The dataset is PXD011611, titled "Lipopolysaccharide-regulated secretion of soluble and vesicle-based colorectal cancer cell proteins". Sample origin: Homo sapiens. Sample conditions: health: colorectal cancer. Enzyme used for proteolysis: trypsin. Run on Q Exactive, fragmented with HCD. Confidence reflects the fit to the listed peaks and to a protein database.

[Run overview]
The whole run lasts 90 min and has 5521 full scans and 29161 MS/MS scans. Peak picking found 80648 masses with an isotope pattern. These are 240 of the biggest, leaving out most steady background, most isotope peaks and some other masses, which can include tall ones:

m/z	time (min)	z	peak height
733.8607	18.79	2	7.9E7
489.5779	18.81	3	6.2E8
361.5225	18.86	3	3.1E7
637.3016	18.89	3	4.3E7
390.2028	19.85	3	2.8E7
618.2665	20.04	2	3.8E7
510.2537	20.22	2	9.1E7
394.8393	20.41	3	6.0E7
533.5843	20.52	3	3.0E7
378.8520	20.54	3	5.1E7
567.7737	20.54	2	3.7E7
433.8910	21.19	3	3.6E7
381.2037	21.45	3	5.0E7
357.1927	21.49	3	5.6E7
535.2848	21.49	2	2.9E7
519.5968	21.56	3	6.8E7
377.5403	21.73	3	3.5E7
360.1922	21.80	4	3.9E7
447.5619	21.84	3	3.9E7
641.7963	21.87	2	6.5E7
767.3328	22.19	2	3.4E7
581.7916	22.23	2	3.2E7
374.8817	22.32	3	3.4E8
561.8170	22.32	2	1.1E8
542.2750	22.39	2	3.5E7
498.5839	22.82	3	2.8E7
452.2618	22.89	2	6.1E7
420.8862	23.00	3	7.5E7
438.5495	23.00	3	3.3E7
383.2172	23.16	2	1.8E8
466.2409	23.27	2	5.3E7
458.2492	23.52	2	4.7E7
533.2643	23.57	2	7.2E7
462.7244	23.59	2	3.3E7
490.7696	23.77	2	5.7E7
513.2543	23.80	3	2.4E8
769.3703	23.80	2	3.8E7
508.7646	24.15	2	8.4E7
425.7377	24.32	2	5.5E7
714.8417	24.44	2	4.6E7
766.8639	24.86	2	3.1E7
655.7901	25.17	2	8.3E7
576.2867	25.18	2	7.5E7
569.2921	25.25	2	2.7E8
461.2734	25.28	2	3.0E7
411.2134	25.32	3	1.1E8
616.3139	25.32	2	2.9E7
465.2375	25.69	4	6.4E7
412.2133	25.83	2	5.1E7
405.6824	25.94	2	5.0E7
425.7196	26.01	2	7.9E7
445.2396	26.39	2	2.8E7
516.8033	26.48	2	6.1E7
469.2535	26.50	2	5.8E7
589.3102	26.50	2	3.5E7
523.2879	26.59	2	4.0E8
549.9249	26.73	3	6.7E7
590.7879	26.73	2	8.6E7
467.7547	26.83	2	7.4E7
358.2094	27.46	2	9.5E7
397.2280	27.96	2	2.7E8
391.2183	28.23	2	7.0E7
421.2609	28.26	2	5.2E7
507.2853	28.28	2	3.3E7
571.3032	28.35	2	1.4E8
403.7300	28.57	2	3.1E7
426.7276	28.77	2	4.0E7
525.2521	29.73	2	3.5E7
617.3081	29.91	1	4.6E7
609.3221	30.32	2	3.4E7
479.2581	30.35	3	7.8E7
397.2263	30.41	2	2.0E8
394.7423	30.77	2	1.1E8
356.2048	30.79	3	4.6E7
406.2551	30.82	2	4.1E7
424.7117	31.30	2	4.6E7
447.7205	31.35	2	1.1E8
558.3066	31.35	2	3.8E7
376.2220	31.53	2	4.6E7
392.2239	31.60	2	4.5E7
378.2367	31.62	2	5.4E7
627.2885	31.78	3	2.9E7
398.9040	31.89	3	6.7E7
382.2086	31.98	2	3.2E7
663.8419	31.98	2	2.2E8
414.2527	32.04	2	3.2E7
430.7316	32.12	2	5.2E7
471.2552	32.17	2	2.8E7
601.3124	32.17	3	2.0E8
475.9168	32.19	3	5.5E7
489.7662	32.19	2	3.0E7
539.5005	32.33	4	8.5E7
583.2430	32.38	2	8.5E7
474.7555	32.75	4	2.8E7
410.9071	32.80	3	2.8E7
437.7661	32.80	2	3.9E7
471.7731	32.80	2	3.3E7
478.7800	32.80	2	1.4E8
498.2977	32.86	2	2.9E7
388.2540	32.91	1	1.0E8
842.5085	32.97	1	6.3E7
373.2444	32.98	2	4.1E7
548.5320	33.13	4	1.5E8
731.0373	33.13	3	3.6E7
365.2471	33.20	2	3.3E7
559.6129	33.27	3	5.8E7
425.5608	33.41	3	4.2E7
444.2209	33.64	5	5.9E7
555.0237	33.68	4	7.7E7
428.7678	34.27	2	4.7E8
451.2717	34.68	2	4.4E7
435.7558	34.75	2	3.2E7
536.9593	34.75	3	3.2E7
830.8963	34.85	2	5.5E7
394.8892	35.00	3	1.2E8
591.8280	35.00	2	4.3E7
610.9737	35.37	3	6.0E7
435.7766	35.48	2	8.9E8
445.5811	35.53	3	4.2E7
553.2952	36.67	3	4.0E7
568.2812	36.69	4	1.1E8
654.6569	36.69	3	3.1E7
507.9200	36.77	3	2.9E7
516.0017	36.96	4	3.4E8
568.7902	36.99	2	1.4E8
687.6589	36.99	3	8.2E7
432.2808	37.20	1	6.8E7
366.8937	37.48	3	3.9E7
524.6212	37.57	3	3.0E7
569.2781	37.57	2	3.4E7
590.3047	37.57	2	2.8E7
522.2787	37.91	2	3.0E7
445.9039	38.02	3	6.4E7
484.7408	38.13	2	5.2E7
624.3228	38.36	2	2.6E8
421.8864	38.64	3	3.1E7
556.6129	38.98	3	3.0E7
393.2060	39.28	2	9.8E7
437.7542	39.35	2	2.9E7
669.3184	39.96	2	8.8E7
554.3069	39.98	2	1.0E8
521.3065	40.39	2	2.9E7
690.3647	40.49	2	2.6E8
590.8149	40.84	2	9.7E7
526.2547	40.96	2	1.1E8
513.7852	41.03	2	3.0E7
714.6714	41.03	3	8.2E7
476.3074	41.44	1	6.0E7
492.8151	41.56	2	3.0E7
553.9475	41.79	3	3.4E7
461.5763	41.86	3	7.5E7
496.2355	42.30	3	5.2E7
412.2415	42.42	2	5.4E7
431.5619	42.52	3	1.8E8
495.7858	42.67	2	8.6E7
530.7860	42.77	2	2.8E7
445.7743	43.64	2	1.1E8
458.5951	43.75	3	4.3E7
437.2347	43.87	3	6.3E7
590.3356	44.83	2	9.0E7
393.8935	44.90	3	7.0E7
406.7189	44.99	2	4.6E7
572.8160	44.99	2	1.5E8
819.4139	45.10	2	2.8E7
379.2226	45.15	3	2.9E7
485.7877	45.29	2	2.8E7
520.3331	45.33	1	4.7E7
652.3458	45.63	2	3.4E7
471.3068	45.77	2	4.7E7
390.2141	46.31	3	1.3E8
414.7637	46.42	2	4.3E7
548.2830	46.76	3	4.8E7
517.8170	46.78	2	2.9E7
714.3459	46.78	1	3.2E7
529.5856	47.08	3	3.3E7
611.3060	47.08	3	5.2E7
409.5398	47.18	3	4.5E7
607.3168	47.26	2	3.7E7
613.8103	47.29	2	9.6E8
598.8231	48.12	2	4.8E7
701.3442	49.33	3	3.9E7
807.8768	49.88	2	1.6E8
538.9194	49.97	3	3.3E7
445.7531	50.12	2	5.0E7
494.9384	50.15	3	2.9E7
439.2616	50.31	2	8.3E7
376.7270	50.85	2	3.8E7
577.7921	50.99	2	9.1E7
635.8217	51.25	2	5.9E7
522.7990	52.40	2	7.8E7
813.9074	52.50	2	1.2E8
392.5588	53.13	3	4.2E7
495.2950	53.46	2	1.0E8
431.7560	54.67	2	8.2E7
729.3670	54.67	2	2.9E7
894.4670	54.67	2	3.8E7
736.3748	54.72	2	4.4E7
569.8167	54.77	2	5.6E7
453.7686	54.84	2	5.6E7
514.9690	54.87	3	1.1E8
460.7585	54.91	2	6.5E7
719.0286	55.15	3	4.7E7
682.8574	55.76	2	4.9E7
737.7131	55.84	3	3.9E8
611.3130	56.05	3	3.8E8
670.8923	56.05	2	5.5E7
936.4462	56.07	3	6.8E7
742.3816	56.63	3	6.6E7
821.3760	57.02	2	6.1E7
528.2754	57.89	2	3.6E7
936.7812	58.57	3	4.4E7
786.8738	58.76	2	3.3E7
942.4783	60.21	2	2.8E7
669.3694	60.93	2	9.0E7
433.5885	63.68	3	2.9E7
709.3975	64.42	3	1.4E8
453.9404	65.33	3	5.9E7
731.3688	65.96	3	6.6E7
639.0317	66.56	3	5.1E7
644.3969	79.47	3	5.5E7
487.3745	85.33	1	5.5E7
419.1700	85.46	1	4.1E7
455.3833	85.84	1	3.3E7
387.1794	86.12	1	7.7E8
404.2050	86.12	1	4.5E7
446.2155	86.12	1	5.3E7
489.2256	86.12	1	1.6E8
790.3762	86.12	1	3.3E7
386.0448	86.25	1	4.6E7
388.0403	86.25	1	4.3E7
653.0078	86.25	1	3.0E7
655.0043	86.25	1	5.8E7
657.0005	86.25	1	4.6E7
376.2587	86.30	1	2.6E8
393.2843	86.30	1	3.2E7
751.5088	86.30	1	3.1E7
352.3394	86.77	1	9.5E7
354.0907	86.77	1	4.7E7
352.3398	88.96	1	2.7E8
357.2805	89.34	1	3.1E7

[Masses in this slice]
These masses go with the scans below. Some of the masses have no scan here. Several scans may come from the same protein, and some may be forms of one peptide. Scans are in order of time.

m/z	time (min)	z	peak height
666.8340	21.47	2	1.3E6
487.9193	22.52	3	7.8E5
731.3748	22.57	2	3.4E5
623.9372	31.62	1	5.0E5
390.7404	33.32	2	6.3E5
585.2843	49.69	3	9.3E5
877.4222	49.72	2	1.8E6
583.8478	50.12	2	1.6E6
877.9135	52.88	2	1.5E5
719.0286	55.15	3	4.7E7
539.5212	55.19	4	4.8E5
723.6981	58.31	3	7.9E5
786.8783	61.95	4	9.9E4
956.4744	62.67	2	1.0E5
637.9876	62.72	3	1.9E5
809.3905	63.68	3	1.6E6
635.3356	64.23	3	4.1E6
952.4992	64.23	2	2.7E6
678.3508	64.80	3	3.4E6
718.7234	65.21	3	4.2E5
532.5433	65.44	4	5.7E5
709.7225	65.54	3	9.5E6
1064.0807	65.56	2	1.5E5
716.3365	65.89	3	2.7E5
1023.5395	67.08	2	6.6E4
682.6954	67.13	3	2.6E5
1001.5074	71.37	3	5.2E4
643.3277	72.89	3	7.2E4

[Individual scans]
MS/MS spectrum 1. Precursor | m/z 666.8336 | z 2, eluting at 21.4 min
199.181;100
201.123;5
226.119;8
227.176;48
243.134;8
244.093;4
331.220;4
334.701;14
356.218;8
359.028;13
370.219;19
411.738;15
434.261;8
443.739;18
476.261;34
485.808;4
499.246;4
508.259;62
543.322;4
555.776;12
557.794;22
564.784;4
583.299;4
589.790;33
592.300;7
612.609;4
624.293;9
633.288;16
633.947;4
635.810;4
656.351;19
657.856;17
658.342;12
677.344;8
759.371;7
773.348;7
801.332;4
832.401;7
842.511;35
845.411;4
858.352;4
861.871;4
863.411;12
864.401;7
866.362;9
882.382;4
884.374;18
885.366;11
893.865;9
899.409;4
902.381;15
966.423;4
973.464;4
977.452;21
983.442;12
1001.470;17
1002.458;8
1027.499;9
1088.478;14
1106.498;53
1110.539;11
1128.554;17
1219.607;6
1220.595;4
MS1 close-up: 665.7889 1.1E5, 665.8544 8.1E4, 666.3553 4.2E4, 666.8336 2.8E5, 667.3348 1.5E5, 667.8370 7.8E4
Suggested sequence: IIENGENEKTVS
Confidence: confident
Source protein: Oligoribonuclease, mitochondrial (REXO2, Q9Y3B8)
Explained peaks: 434.261 -> y4; 677.344 -> y6; 863.411 -> y8; 977.452 -> y9; 1106.498 -> y10; 227.176 -> b2; 356.218 -> b3; 899.409 -> b8; 1027.499 -> b9; 1128.554 -> b10; 564.784 -> b10++; 1088.478 -> y10-H2O; 882.382 -> b8-NH3; 1110.539 -> b10-H2O; 555.776 -> b10-H2O++; 199.181 -> a2

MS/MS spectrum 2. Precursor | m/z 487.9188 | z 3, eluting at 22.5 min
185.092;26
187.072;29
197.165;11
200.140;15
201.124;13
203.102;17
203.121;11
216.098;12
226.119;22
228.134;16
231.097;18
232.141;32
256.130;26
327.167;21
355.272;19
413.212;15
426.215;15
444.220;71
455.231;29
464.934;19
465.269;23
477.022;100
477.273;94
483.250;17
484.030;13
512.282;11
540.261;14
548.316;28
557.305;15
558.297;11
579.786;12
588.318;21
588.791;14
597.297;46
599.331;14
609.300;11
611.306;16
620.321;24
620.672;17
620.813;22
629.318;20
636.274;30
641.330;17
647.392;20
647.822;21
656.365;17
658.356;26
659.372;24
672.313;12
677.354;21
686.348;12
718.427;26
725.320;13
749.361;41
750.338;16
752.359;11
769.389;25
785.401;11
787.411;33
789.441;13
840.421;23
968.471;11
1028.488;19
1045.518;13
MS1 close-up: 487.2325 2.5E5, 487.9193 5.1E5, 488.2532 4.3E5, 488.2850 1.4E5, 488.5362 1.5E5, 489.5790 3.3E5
Relative to scan 1, this peptide measures about 129.08 Da heavier. Shared peaks include that scan's y6. Moved by the same mass, divided by the ion's charge: that scan's b8 to 1028.488 (b9 here), b10++ to 629.318 (b11++ here).
Suggested sequence: KIIEN(+0.98)GENEKTVS
Confidence: likely
Source protein: Oligoribonuclease, mitochondrial (REXO2, Q9Y3B8), if the peptide is right
Explained peaks: 677.354 -> y6; 355.272 -> b3; 599.331 -> b5; 656.365 -> b6; 785.401 -> b7; 1028.488 -> b9; 629.318 -> b11++; 620.321 -> b11-H2O++; 620.813 -> b11-NH3++

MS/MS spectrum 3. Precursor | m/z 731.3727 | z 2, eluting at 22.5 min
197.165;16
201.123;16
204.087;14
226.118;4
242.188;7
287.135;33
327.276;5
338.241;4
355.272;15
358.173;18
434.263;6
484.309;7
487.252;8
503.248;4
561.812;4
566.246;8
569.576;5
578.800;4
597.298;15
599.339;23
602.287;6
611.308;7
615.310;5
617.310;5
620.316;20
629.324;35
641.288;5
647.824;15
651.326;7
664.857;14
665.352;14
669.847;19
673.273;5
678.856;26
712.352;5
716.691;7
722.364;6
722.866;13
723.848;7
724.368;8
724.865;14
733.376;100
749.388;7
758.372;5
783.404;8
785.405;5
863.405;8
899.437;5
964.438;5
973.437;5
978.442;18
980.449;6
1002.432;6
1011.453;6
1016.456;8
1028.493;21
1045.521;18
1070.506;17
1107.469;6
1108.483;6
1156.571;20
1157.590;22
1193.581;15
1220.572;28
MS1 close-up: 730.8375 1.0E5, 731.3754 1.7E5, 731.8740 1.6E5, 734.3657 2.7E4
Relative to scan 1, the neutral mass is about 129.08 Da heavier. Recurring here: that scan's y4 and y8. Shifted by that mass, divided by the ion's charge: scan 1's b8 to 1028.493 (b9 here), b9 to 1156.571 (b10 here), b10++ to 629.324 (b11++ here).
Suggested sequence: KIIEN(+0.98)GENEKTVS
Confidence: confident
Source protein: Oligoribonuclease, mitochondrial (REXO2, Q9Y3B8)
Explained peaks: 434.263 -> y4; 863.405 -> y8; 978.442 -> y9; 1107.469 -> y10; 1220.572 -> y11; 242.188 -> b2; 355.272 -> b3; 484.309 -> b4; 599.339 -> b5; 785.405 -> b7; 899.437 -> b8; 1028.493 -> b9; 1156.571 -> b10; 578.800 -> b10++; 629.324 -> b11++; 678.856 -> b12++; 338.241 -> b3-NH3; 1011.453 -> b9-NH3; 620.316 -> b11-H2O++; 669.847 -> b12-H2O++; 327.276 -> a3; 722.364 -> precursor-H2O++; 722.866 -> precursor-NH3++

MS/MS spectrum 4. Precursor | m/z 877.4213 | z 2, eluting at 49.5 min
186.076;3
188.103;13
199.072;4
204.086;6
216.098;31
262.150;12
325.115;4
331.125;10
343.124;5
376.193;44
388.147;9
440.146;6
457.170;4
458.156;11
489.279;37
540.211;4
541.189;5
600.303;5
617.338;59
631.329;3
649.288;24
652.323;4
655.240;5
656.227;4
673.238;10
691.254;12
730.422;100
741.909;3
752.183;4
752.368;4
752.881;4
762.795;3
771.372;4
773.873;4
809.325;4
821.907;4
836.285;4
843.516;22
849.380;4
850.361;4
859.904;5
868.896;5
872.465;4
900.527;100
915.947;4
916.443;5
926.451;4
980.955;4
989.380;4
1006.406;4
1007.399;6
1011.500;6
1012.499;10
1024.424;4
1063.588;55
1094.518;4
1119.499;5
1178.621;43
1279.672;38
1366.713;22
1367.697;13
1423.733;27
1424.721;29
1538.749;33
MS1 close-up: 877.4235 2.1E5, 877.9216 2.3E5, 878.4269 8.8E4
Suggested sequence: NTDGSTDYGILQINSR
Confidence: confident
Source protein: Lysozyme C (LYZ, P00698, Gallus gallus), a common contaminant
Explained peaks: 262.150 -> y2; 376.193 -> y3; 489.279 -> y4; 617.338 -> y5; 730.422 -> y6; 843.516 -> y7; 900.527 -> y8; 1063.588 -> y9; 1178.621 -> y10; 1279.672 -> y11; 1366.713 -> y12; 1423.733 -> y13; 1538.749 -> y14; 216.098 -> b2; 331.125 -> b3; 388.147 -> b4; 691.254 -> b7; 1024.424 -> b10; 631.329 -> y11-H2O++; 199.072 -> b2-NH3; 457.170 -> b5-H2O; 458.156 -> b5-NH3; 673.238 -> b7-H2O; 1006.406 -> b10-H2O; 1007.399 -> b10-NH3; 1119.499 -> b11-H2O; 188.103 -> a2

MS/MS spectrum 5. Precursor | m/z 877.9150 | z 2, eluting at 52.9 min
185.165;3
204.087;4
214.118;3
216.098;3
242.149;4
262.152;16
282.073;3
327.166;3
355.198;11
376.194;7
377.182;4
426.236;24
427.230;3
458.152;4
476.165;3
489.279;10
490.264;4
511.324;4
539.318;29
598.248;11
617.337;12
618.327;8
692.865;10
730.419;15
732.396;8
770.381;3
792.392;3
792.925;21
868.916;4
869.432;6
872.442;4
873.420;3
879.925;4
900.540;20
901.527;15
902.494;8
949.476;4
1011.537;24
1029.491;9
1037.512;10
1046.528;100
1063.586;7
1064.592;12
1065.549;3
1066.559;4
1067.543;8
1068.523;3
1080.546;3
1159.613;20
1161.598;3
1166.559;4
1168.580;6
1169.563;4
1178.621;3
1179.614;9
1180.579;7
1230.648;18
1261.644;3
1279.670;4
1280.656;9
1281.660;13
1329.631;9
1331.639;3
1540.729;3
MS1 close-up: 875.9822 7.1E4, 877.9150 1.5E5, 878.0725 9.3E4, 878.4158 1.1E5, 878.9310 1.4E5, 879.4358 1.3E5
Suggested sequence: NTDGSTDYGILQIN(+0.98)SR
Confidence: unlikely
Competing matches: NTDGSTDYGILQ(+0.98)INSR - unlikely
Source protein: Lysozyme C (LYZ, P00698, Gallus gallus), a common contaminant, if the peptide is right
Explained peaks (first sequence): 262.152 -> y2; 377.182 -> y3; 490.264 -> y4; 618.327 -> y5; 901.527 -> y8; 1064.592 -> y9; 1179.614 -> y10; 1280.656 -> y11; 770.381 -> y14++; 216.098 -> b2; 1161.598 -> y10-H2O; 458.152 -> b5-NH3; 868.916 -> precursor-H2O++; 1281.660 -> y11 isotope

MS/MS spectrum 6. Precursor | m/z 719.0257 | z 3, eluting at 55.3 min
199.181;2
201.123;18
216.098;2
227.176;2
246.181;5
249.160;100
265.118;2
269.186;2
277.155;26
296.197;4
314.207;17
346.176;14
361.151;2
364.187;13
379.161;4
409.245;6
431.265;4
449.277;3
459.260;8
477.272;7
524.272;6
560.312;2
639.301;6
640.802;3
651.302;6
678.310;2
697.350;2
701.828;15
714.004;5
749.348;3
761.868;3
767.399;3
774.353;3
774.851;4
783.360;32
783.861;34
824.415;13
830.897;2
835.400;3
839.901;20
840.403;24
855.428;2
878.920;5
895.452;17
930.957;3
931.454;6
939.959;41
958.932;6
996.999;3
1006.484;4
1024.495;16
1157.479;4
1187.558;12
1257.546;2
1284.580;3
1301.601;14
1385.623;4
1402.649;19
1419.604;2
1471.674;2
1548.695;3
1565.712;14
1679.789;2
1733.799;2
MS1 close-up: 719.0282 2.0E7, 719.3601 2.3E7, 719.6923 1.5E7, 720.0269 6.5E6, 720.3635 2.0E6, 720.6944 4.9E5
Suggested sequence: YISLIYTNYEAGKDDYVK
Confidence: confident
Source protein: Glutathione S-transferase P (GSTP1, P09211)
Explained peaks: 246.181 -> y2; 409.245 -> y3; 524.272 -> y4; 639.301 -> y5; 767.399 -> y6; 824.415 -> y7; 895.452 -> y8; 1024.495 -> y9; 1187.558 -> y10; 1301.601 -> y11; 651.302 -> y11++; 1402.649 -> y12; 701.828 -> y12++; 1565.712 -> y13; 783.360 -> y13++; 839.901 -> y14++; 939.959 -> y16++; 277.155 -> b2; 364.187 -> b3; 477.272 -> b4; 1006.484 -> y9-H2O; 1284.580 -> y11-NH3; 1385.623 -> y12-NH3; 1548.695 -> y13-NH3; 774.353 -> y13-H2O++; 774.851 -> y13-NH3++; 830.897 -> y14-H2O++; 930.957 -> y16-H2O++; 931.454 -> y16-NH3++; 346.176 -> b3-H2O; 459.260 -> b4-H2O; 249.160 -> a2; 449.277 -> a4; 199.181 -> int(LI-CO); 201.123 -> int(IS); 216.098 -> int(TN); 227.176 -> int(LI); 265.118 -> int(YT); 296.197 -> int(ISL-H2O); 314.207 -> int(ISL); 361.151 -> int(YTN-H2O); 379.161 -> int(YTN); 783.861 -> y13++ isotope; 840.403 -> y14++ isotope

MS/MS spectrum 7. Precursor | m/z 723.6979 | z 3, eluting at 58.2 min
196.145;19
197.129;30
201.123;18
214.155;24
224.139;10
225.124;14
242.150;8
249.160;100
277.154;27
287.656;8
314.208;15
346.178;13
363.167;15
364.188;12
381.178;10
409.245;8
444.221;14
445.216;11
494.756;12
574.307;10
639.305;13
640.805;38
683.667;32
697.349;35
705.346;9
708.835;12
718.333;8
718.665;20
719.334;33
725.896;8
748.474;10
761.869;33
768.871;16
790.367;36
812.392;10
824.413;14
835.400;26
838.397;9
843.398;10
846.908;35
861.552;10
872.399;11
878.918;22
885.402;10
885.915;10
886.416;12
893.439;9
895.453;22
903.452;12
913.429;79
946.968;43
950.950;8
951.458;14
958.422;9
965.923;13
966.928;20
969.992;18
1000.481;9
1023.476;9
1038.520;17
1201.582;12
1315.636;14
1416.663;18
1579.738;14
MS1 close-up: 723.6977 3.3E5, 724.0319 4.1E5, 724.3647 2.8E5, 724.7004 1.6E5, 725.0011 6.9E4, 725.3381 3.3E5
Against scan 6, the neutral mass is about 14.02 Da heavier. The peaks in common include that scan's b2, b3, y3, y5, y7 and y8. Moved by the same mass, divided by the ion's charge: scan 6's y9 to 1038.520, y10 to 1201.582, y11 to 1315.636, y12 to 1416.663, y12++ to 708.835.
Suggested sequence: YISLIYTNYE(+14.02)AGKDDYVK
Confidence: probable
Source protein: Glutathione S-transferase P (GSTP1, P09211)
Explained peaks: 409.245 -> y3; 639.305 -> y5; 824.413 -> y7; 895.453 -> y8; 1038.520 -> y9; 1201.582 -> y10; 1315.636 -> y11; 1416.663 -> y12; 708.835 -> y12++; 1579.738 -> y13; 790.367 -> y13++; 846.908 -> y14++; 903.452 -> y15++; 946.968 -> y16++; 277.154 -> b2; 364.188 -> b3; 838.397 -> y14-NH3++; 346.178 -> b3-H2O; 872.399 -> b15-NH3++; 249.160 -> a2; 314.208 -> int(ISL)

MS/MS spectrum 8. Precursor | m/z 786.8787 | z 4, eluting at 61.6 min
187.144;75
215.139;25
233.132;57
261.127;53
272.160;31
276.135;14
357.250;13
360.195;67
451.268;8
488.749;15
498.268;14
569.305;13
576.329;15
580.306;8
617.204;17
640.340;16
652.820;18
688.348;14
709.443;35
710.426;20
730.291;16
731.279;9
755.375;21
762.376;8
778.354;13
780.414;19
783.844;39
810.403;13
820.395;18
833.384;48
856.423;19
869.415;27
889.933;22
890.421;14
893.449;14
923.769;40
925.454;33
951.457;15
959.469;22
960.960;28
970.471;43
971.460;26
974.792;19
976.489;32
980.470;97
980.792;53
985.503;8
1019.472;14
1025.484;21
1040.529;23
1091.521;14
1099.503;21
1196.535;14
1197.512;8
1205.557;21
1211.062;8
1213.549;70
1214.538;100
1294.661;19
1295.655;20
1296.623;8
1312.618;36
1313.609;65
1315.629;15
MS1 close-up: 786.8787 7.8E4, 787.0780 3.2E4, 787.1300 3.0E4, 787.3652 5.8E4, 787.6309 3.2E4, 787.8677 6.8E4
Suggested sequence: unidentified

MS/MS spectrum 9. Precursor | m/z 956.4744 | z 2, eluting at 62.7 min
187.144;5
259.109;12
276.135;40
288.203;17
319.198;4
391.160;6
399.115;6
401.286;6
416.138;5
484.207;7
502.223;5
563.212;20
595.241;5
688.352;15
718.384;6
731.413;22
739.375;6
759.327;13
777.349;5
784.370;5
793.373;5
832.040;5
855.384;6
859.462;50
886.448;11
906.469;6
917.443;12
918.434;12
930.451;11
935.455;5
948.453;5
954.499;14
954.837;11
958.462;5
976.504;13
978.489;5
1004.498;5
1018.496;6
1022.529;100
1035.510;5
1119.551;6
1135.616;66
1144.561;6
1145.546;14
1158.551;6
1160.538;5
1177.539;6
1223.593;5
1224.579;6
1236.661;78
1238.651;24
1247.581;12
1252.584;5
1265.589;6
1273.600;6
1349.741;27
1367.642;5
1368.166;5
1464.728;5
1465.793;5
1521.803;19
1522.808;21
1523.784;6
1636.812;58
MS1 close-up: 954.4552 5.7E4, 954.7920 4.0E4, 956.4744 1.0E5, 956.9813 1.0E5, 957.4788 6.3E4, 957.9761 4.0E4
Suggested sequence: FQDGDLTLYQS(+27.99)NTILR
Confidence: possible
Competing matches: FQDGDLTLYQSNT(+27.99)ILR - unlikely
Source protein: Glutathione S-transferase P (GSTP1, P09211)
Explained peaks (first sequence): 288.203 -> y2; 401.286 -> y3; 731.413 -> y6; 859.462 -> y7; 1022.529 -> y8; 1135.616 -> y9; 1236.661 -> y10; 1349.741 -> y11; 1521.803 -> y13; 1636.812 -> y14; 276.135 -> b2; 391.160 -> b3; 563.212 -> b5; 777.349 -> b7; 1004.498 -> y8-H2O; 259.109 -> b2-NH3; 759.327 -> b7-H2O; 1522.808 -> y13 isotope

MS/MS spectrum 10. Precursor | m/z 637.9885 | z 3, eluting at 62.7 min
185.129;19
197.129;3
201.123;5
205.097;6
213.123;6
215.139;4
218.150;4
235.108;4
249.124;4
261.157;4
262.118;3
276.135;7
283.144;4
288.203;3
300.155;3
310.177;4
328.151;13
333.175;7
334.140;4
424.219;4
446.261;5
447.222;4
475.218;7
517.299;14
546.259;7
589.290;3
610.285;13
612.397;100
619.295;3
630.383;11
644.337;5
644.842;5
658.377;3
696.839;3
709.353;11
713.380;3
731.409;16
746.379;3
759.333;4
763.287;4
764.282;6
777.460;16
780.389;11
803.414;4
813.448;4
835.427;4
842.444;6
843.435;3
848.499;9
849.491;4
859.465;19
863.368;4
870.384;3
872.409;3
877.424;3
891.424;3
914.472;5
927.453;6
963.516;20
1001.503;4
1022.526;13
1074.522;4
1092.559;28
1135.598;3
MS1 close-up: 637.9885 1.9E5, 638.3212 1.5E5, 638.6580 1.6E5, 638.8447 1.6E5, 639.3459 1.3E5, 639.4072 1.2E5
Suggested sequence: FQDGDLTLYQS(+27.99)NTILR
Confidence: unlikely
Competing matches: FQDGDLTLYQSNT(+27.99)ILR - unlikely
Source protein: Glutathione S-transferase P (GSTP1, P09211), if the peptide is right
Explained peaks (first sequence): 288.203 -> y2; 731.409 -> y6; 859.465 -> y7; 1022.526 -> y8; 1135.598 -> y9; 276.135 -> b2; 842.444 -> y7-NH3; 759.333 -> b7-H2O; 872.409 -> b8-H2O

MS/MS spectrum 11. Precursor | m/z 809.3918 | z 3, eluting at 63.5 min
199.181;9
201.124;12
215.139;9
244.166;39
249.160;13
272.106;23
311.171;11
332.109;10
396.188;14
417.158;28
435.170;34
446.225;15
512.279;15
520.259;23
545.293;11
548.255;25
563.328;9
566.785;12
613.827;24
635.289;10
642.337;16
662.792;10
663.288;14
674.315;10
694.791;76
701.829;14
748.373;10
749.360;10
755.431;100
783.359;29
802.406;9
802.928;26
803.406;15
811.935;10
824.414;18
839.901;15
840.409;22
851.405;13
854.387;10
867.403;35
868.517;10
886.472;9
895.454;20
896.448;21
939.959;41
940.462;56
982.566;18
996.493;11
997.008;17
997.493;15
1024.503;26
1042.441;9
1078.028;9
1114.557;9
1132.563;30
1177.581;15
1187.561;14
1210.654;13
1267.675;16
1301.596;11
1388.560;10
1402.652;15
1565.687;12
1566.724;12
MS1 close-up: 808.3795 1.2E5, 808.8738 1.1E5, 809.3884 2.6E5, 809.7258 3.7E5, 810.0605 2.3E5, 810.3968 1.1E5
Compared with scan 6, the neutral mass is about 271.10 Da heavier. Shared peaks include that scan's y7, y8, y10, y11, y13, y13++, y14++ and y16++. Moved by the same mass: scan 6's b2 to 548.255 (b4 here), b3 to 635.289 (b5 here), b4 to 748.373 (b6 here).
Suggested sequence: C(+39.99)KYISLIYTNYEAGKDDYVK
Confidence: likely
Source protein: Glutathione S-transferase P (GSTP1, P09211), if the peptide is right
Explained peaks: 824.414 -> y7; 895.454 -> y8; 1187.561 -> y10; 1301.596 -> y11; 1565.687 -> y13; 783.359 -> y13++; 839.901 -> y14++; 896.448 -> y15++; 939.959 -> y16++; 996.493 -> y17++; 1078.028 -> y18++; 272.106 -> b2; 435.170 -> b3; 548.255 -> b4; 635.289 -> b5; 748.373 -> b6; 1024.503 -> b8; 1402.652 -> b11; 701.829 -> b11++; 417.158 -> b3-H2O; 520.259 -> a4; 840.409 -> y14++ isotope; 940.462 -> y16++ isotope

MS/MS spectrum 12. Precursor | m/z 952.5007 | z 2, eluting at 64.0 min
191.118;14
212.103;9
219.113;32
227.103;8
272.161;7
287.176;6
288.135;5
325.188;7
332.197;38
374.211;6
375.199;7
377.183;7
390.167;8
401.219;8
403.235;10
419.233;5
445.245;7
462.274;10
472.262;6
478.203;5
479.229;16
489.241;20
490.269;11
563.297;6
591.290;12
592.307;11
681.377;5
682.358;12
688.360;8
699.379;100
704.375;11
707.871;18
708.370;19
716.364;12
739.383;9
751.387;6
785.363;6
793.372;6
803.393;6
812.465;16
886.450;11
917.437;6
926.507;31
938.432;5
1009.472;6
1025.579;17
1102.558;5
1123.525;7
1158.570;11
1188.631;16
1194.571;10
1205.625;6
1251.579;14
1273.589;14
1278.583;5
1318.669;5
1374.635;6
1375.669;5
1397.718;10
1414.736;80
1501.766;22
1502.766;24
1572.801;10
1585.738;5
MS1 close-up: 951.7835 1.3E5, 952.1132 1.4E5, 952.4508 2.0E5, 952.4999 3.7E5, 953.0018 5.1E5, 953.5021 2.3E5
Suggested sequence: AFLASPEYVNLPINGNGK
Confidence: confident
Source protein: Glutathione S-transferase P (GSTP1, P09211)
Explained peaks: 375.199 -> y4; 489.241 -> y5; 699.379 -> y7; 812.465 -> y8; 926.507 -> y9; 1025.579 -> y10; 1188.631 -> y11; 1414.736 -> y13; 707.871 -> y13++; 1501.766 -> y14; 751.387 -> y14++; 1572.801 -> y15; 219.113 -> b2; 332.197 -> b3; 403.235 -> b4; 490.269 -> b5; 716.364 -> b7; 1205.625 -> b11; 682.358 -> y7-NH3; 1397.718 -> y13-NH3; 191.118 -> a2; 462.274 -> a5; 227.103 -> int(PE); 272.161 -> int(LAS); 325.188 -> int(NLP); 377.183 -> int(YVN); 390.167 -> int(PEY); 708.370 -> y13++ isotope; 1502.766 -> y14 isotope

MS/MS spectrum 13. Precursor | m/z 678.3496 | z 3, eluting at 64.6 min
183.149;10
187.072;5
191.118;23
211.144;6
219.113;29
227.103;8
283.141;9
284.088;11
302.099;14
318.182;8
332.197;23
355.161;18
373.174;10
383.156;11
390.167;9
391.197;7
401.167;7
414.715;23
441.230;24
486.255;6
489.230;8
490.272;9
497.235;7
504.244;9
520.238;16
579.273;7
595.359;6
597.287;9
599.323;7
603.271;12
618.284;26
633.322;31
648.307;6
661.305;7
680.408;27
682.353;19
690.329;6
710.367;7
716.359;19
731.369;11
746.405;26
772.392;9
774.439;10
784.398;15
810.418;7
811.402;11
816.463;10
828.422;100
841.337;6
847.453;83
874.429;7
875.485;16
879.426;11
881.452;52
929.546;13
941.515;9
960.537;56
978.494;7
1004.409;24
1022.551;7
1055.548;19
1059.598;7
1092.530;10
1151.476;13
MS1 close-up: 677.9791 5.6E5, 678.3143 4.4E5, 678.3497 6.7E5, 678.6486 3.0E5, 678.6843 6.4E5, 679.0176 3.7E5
Compared with scan 12, the neutral mass is about 129.04 Da heavier. Shared peaks include scan 12's b2, b3, b5 and b7. Moved by the same mass: that scan's y4 to 504.244 (y5 here), y5 to 618.284 (y6 here), y7 to 828.422 (y8 here), y8 to 941.515 (y9 here), y9 to 1055.548 (y10 here).
Suggested sequence: AFLASPEYVNLPINGN(+0.98)GKQ
Confidence: likely
Competing matches: AFLASPEYVNLPINGNGKQ(+0.98) - unlikely
Source protein: Glutathione S-transferase P (GSTP1, P09211)
Explained peaks (first sequence): 504.244 -> y5; 618.284 -> y6; 731.369 -> y7; 828.422 -> y8; 414.715 -> y8++; 941.515 -> y9; 1055.548 -> y10; 772.392 -> y14++; 219.113 -> b2; 332.197 -> b3; 490.272 -> b5; 716.359 -> b7; 879.426 -> b8; 978.494 -> b9; 1092.530 -> b10; 811.402 -> y8-NH3; 191.118 -> a2; 390.167 -> int(PEY); 497.235 -> int(PINGN(+0.98))

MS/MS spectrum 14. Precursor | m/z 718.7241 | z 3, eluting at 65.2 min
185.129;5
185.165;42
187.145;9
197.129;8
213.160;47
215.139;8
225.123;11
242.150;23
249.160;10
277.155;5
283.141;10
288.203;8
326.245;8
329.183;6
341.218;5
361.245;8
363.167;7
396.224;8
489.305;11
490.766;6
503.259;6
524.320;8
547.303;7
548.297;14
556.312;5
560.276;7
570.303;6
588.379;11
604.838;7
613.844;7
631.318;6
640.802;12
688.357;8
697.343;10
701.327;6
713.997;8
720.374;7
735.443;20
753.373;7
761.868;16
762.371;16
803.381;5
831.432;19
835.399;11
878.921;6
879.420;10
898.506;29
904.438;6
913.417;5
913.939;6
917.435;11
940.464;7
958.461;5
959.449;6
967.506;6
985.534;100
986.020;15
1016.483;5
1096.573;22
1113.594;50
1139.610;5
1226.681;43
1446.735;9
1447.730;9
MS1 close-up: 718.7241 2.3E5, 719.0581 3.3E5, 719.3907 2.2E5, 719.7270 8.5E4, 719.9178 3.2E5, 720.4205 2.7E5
Suggested sequence: ALPGQLKPFET(+27.99)LLSQNQGGK
Confidence: unlikely
Source protein: Glutathione S-transferase P (GSTP1, P09211), if the peptide is right
Explained peaks: 503.259 -> y5; 631.318 -> y6; 831.432 -> y8; 1446.735 -> y13; 985.534 -> y18++; 185.129 -> b2; 701.327 -> y7-NH3; 967.506 -> b18-NH3++; 1447.730 -> y13 isotope

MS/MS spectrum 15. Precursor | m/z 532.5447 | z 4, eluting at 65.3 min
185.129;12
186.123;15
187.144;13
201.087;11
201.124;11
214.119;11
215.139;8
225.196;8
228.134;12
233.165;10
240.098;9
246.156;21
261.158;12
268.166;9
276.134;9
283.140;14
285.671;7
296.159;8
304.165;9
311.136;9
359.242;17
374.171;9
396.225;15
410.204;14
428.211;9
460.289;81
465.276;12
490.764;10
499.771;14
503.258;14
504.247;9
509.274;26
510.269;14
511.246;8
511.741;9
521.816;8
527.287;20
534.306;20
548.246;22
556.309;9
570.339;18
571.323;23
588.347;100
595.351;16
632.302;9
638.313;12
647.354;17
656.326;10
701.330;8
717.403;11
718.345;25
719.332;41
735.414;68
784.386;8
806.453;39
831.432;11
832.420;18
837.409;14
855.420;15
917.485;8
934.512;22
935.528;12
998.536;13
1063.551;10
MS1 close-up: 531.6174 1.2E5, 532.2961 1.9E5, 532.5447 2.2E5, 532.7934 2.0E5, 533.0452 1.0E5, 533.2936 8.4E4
Suggested sequence: ALPGQLKPFETLLSQ(+0.98)NQGGK
Confidence: possible
Competing matches: ALPGQLKPFETLLSQNQ(+0.98)GGK - unlikely; ALPGQLKPFETLLSQN(+0.98)QGGK - unlikely
Source protein: Glutathione S-transferase P (GSTP1, P09211)
Explained peaks (first sequence): 261.158 -> y3; 503.258 -> y5; 632.302 -> y6; 719.332 -> y7; 832.420 -> y8; 185.129 -> b2; 186.123 -> y2-H2O; 701.330 -> y7-H2O; 935.528 -> b9-NH3

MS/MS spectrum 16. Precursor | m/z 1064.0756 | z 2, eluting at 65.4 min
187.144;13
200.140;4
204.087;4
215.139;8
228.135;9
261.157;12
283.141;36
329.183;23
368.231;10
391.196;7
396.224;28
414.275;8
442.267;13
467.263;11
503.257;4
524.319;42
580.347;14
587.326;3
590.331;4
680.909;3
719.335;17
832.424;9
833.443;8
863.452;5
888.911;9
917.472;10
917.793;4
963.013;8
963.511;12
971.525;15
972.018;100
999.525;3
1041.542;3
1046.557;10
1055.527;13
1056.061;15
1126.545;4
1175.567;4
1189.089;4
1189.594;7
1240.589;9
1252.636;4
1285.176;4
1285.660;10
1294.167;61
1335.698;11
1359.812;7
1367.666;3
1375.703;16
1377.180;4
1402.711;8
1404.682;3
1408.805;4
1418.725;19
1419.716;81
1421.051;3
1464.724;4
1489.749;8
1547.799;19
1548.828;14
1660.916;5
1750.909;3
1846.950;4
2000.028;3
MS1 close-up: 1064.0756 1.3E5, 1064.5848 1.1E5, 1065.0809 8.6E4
Suggested sequence: ALPGQLKPFETLLSQ(+0.98)NQGGK
Confidence: probable
Competing matches: ALPGQLKPFETLLSQNQ(+0.98)GGK - unlikely
Source protein: Glutathione S-transferase P (GSTP1, P09211)
Explained peaks (first sequence): 261.157 -> y3; 503.257 -> y5; 719.335 -> y7; 832.424 -> y8; 1046.557 -> y10; 1175.567 -> y11; 1419.716 -> y13; 1547.799 -> y14; 1660.916 -> y15; 972.018 -> y18++; 467.263 -> b5; 580.347 -> b6; 1408.805 -> b13; 1402.711 -> y13-NH3; 963.013 -> y18-H2O++; 963.511 -> y18-NH3++; 283.141 -> int(PGQ); 396.224 -> int(LPGQ); 524.319 -> int(PGQLK)

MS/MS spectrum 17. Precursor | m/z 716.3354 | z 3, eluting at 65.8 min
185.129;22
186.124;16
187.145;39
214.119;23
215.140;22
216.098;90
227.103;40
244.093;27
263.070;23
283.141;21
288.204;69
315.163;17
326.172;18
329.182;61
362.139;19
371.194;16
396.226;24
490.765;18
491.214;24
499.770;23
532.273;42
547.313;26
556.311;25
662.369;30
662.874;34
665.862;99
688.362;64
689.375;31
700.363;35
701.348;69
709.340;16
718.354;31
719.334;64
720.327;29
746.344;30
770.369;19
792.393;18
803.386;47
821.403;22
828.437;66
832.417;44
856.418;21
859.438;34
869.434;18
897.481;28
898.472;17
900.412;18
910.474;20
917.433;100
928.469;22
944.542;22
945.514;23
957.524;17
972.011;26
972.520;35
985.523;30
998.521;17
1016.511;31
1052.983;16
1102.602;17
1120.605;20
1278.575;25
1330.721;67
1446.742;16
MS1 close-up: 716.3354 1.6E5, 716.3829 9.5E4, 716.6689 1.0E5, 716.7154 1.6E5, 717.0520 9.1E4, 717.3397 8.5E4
Suggested sequence: DQQE(+14.02)AALVDM(+15.99)VNDGVEDLR
Confidence: likely
Source protein: Glutathione S-transferase P (GSTP1, P09211), if the peptide is right
Explained peaks: 288.204 -> y2; 532.273 -> y4; 688.362 -> y6; 803.386 -> y7; 917.433 -> y8; 1016.511 -> y9; 1278.575 -> y11; 244.093 -> b2; 770.369 -> b7; 869.434 -> b8; 900.412 -> y8-NH3; 216.098 -> a2; 362.139 -> int(VDM(+15.99))

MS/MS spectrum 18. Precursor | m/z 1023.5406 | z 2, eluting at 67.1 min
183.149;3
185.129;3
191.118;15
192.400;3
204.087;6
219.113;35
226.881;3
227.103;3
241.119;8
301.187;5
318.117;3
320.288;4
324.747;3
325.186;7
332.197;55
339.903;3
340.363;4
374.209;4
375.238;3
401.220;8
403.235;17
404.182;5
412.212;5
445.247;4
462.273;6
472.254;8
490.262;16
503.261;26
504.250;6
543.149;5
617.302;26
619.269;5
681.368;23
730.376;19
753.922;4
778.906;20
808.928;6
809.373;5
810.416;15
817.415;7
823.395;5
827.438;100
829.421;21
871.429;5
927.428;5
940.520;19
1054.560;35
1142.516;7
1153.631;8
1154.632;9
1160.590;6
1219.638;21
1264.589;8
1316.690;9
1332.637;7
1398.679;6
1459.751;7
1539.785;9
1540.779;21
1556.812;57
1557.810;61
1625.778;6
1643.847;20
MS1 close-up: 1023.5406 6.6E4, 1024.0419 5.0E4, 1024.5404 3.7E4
Against scan 12, the neutral mass is about 142.08 Da heavier. Shared peaks include scan 12's b2, b3, b4 and b5. Moved by the same mass, divided by the ion's charge: that scan's y13 to 1556.812 (y14 here), y13++ to 778.906 (y14++ here), y14 to 1643.847 (y15 here).
Suggested sequence: AFLASPE(+14.02)YVNLPINGNGKQ
Confidence: probable
Source protein: Glutathione S-transferase P (GSTP1, P09211)
Explained peaks: 503.261 -> y5; 617.302 -> y6; 827.438 -> y8; 940.520 -> y9; 1054.560 -> y10; 1153.631 -> y11; 1459.751 -> y13; 1556.812 -> y14; 778.906 -> y14++; 1643.847 -> y15; 219.113 -> b2; 332.197 -> b3; 403.235 -> b4; 490.262 -> b5; 730.376 -> b7; 1219.638 -> b11; 1316.690 -> b12; 810.416 -> y8-NH3; 1539.785 -> y14-NH3; 472.254 -> b5-H2O; 191.118 -> a2; 375.238 -> a4; 462.273 -> a5; 185.129 -> int(LA); 241.119 -> int(PE(+14.02)); 325.186 -> int(NLP); 404.182 -> int(PE(+14.02)Y); 1154.632 -> y11 isotope; 1557.810 -> y14 isotope

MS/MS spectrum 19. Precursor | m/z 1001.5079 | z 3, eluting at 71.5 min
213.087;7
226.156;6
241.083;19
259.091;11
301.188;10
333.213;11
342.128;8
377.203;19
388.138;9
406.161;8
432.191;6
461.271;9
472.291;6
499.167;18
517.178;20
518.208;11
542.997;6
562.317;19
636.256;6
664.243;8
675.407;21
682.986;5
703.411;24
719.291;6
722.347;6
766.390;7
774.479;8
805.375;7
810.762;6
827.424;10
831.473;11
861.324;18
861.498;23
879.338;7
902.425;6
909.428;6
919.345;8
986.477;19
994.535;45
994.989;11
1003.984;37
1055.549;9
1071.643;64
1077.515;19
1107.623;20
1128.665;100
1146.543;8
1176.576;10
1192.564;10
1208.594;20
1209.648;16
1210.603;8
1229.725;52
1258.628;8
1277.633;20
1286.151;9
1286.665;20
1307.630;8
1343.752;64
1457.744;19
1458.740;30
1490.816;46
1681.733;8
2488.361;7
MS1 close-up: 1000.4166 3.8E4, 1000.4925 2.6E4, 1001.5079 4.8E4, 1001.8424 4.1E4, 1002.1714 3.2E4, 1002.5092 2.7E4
Suggested sequence: ASC(+57.02)LYGQLPKFQ(+0.98)DGDLTLYQSNTILR
Confidence: possible
Source protein: Glutathione S-transferase P (GSTP1, P09211), if the peptide is right
Explained peaks: 703.411 -> y6; 831.473 -> y7; 994.535 -> y8; 1107.623 -> y9; 1055.549 -> y18++; 1286.151 -> y22++; 432.191 -> b4; 1681.733 -> b15; 1277.633 -> y22-NH3++; 1457.744 -> y25-NH3++; 1077.515 -> b19-H2O++

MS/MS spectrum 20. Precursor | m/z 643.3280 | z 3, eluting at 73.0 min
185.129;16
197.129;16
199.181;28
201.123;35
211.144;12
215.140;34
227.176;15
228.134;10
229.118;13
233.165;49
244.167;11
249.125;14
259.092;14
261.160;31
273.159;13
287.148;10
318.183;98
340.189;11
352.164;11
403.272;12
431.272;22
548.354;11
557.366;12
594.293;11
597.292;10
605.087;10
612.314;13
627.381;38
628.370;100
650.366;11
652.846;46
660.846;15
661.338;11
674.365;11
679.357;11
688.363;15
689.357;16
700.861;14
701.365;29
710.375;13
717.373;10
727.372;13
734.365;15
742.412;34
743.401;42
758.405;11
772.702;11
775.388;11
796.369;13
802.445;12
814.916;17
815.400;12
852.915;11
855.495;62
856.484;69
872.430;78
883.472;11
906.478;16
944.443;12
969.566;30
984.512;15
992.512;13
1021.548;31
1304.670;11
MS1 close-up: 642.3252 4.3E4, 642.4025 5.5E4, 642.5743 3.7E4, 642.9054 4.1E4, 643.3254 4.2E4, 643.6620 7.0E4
Suggested sequence: ALDDISESIKELQ(+0.98)FYR
Confidence: possible
Source protein: Oligoribonuclease, mitochondrial (REXO2, Q9Y3B8), if the peptide is right
Explained peaks: 727.372 -> y5; 984.512 -> y7; 700.861 -> y11++; 814.916 -> y13++; 872.430 -> y14++; 185.129 -> b2; 944.443 -> b9; 597.292 -> b6-H2O

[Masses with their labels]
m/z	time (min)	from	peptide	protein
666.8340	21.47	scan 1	IIENGENEKTVS	REXO2
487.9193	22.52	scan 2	KIIEN(+0.98)GENEKTVS (uncertain)	REXO2, if the peptide is right
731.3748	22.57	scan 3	KIIEN(+0.98)GENEKTVS	REXO2
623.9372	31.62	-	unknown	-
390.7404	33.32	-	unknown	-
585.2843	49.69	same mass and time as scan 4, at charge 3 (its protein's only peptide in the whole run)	NTDGSTDYGILQINSR	LYZ of Gallus gallus, a contaminant (rests on one peptide)
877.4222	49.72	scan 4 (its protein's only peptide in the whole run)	NTDGSTDYGILQINSR	LYZ of Gallus gallus, a contaminant (rests on one peptide)
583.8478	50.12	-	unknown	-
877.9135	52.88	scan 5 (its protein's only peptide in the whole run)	NTDGSTDYGILQIN(+0.98)SR (only a guess)	LYZ of Gallus gallus, a contaminant, if the peptide is right (rests on one peptide)
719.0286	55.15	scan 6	YISLIYTNYEAGKDDYVK	GSTP1
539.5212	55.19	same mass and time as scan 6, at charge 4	YISLIYTNYEAGKDDYVK	GSTP1
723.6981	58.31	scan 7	YISLIYTNYE(+14.02)AGKDDYVK	GSTP1
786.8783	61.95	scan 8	unknown	-
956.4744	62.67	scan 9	FQDGDLTLYQS(+27.99)NTILR (site uncertain)	GSTP1
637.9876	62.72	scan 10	FQDGDLTLYQS(+27.99)NTILR (only a guess)	GSTP1, if the peptide is right
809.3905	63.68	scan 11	C(+39.99)KYISLIYTNYEAGKDDYVK (uncertain)	GSTP1, if the peptide is right
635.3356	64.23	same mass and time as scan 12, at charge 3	AFLASPEYVNLPINGNGK	GSTP1
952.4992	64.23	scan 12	AFLASPEYVNLPINGNGK	GSTP1
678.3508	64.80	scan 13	AFLASPEYVNLPINGN(+0.98)GKQ (site uncertain)	GSTP1
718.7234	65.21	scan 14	ALPGQLKPFET(+27.99)LLSQNQGGK (only a guess)	GSTP1, if the peptide is right
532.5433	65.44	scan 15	ALPGQLKPFETLLSQ(+0.98)NQGGK (site uncertain)	GSTP1
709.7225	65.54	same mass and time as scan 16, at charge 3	ALPGQLKPFETLLSQ(+0.98)NQGGK (site uncertain)	GSTP1
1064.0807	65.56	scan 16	ALPGQLKPFETLLSQ(+0.98)NQGGK (site uncertain)	GSTP1
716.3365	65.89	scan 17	DQQE(+14.02)AALVDM(+15.99)VNDGVEDLR (uncertain)	GSTP1, if the peptide is right
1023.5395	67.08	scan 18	AFLASPE(+14.02)YVNLPINGNGKQ	GSTP1
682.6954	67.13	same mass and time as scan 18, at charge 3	AFLASPE(+14.02)YVNLPINGNGKQ	GSTP1
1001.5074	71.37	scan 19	ASC(+57.02)LYGQLPKFQ(+0.98)DGDLTLYQSNTILR (uncertain)	GSTP1, if the peptide is right
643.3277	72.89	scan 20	ALDDISESIKELQ(+0.98)FYR (uncertain)	REXO2, if the peptide is right

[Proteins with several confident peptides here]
- Scans 1 and 3: 2 peptides of Oligoribonuclease, mitochondrial (REXO2, Q9Y3B8). These scans cover residues 225-237 of its 237 residues. Scans 2 and 20 may belong here too.
- Scans 6, 7, 9, 12, 13, 15, 16 and 18: 5 peptides of Glutathione S-transferase P (GSTP1, P09211). These scans cover residues 56-71, 104-141 and 192-210 of its 210 residues. Scans 10, 11, 14, 17 and 19 may belong here too.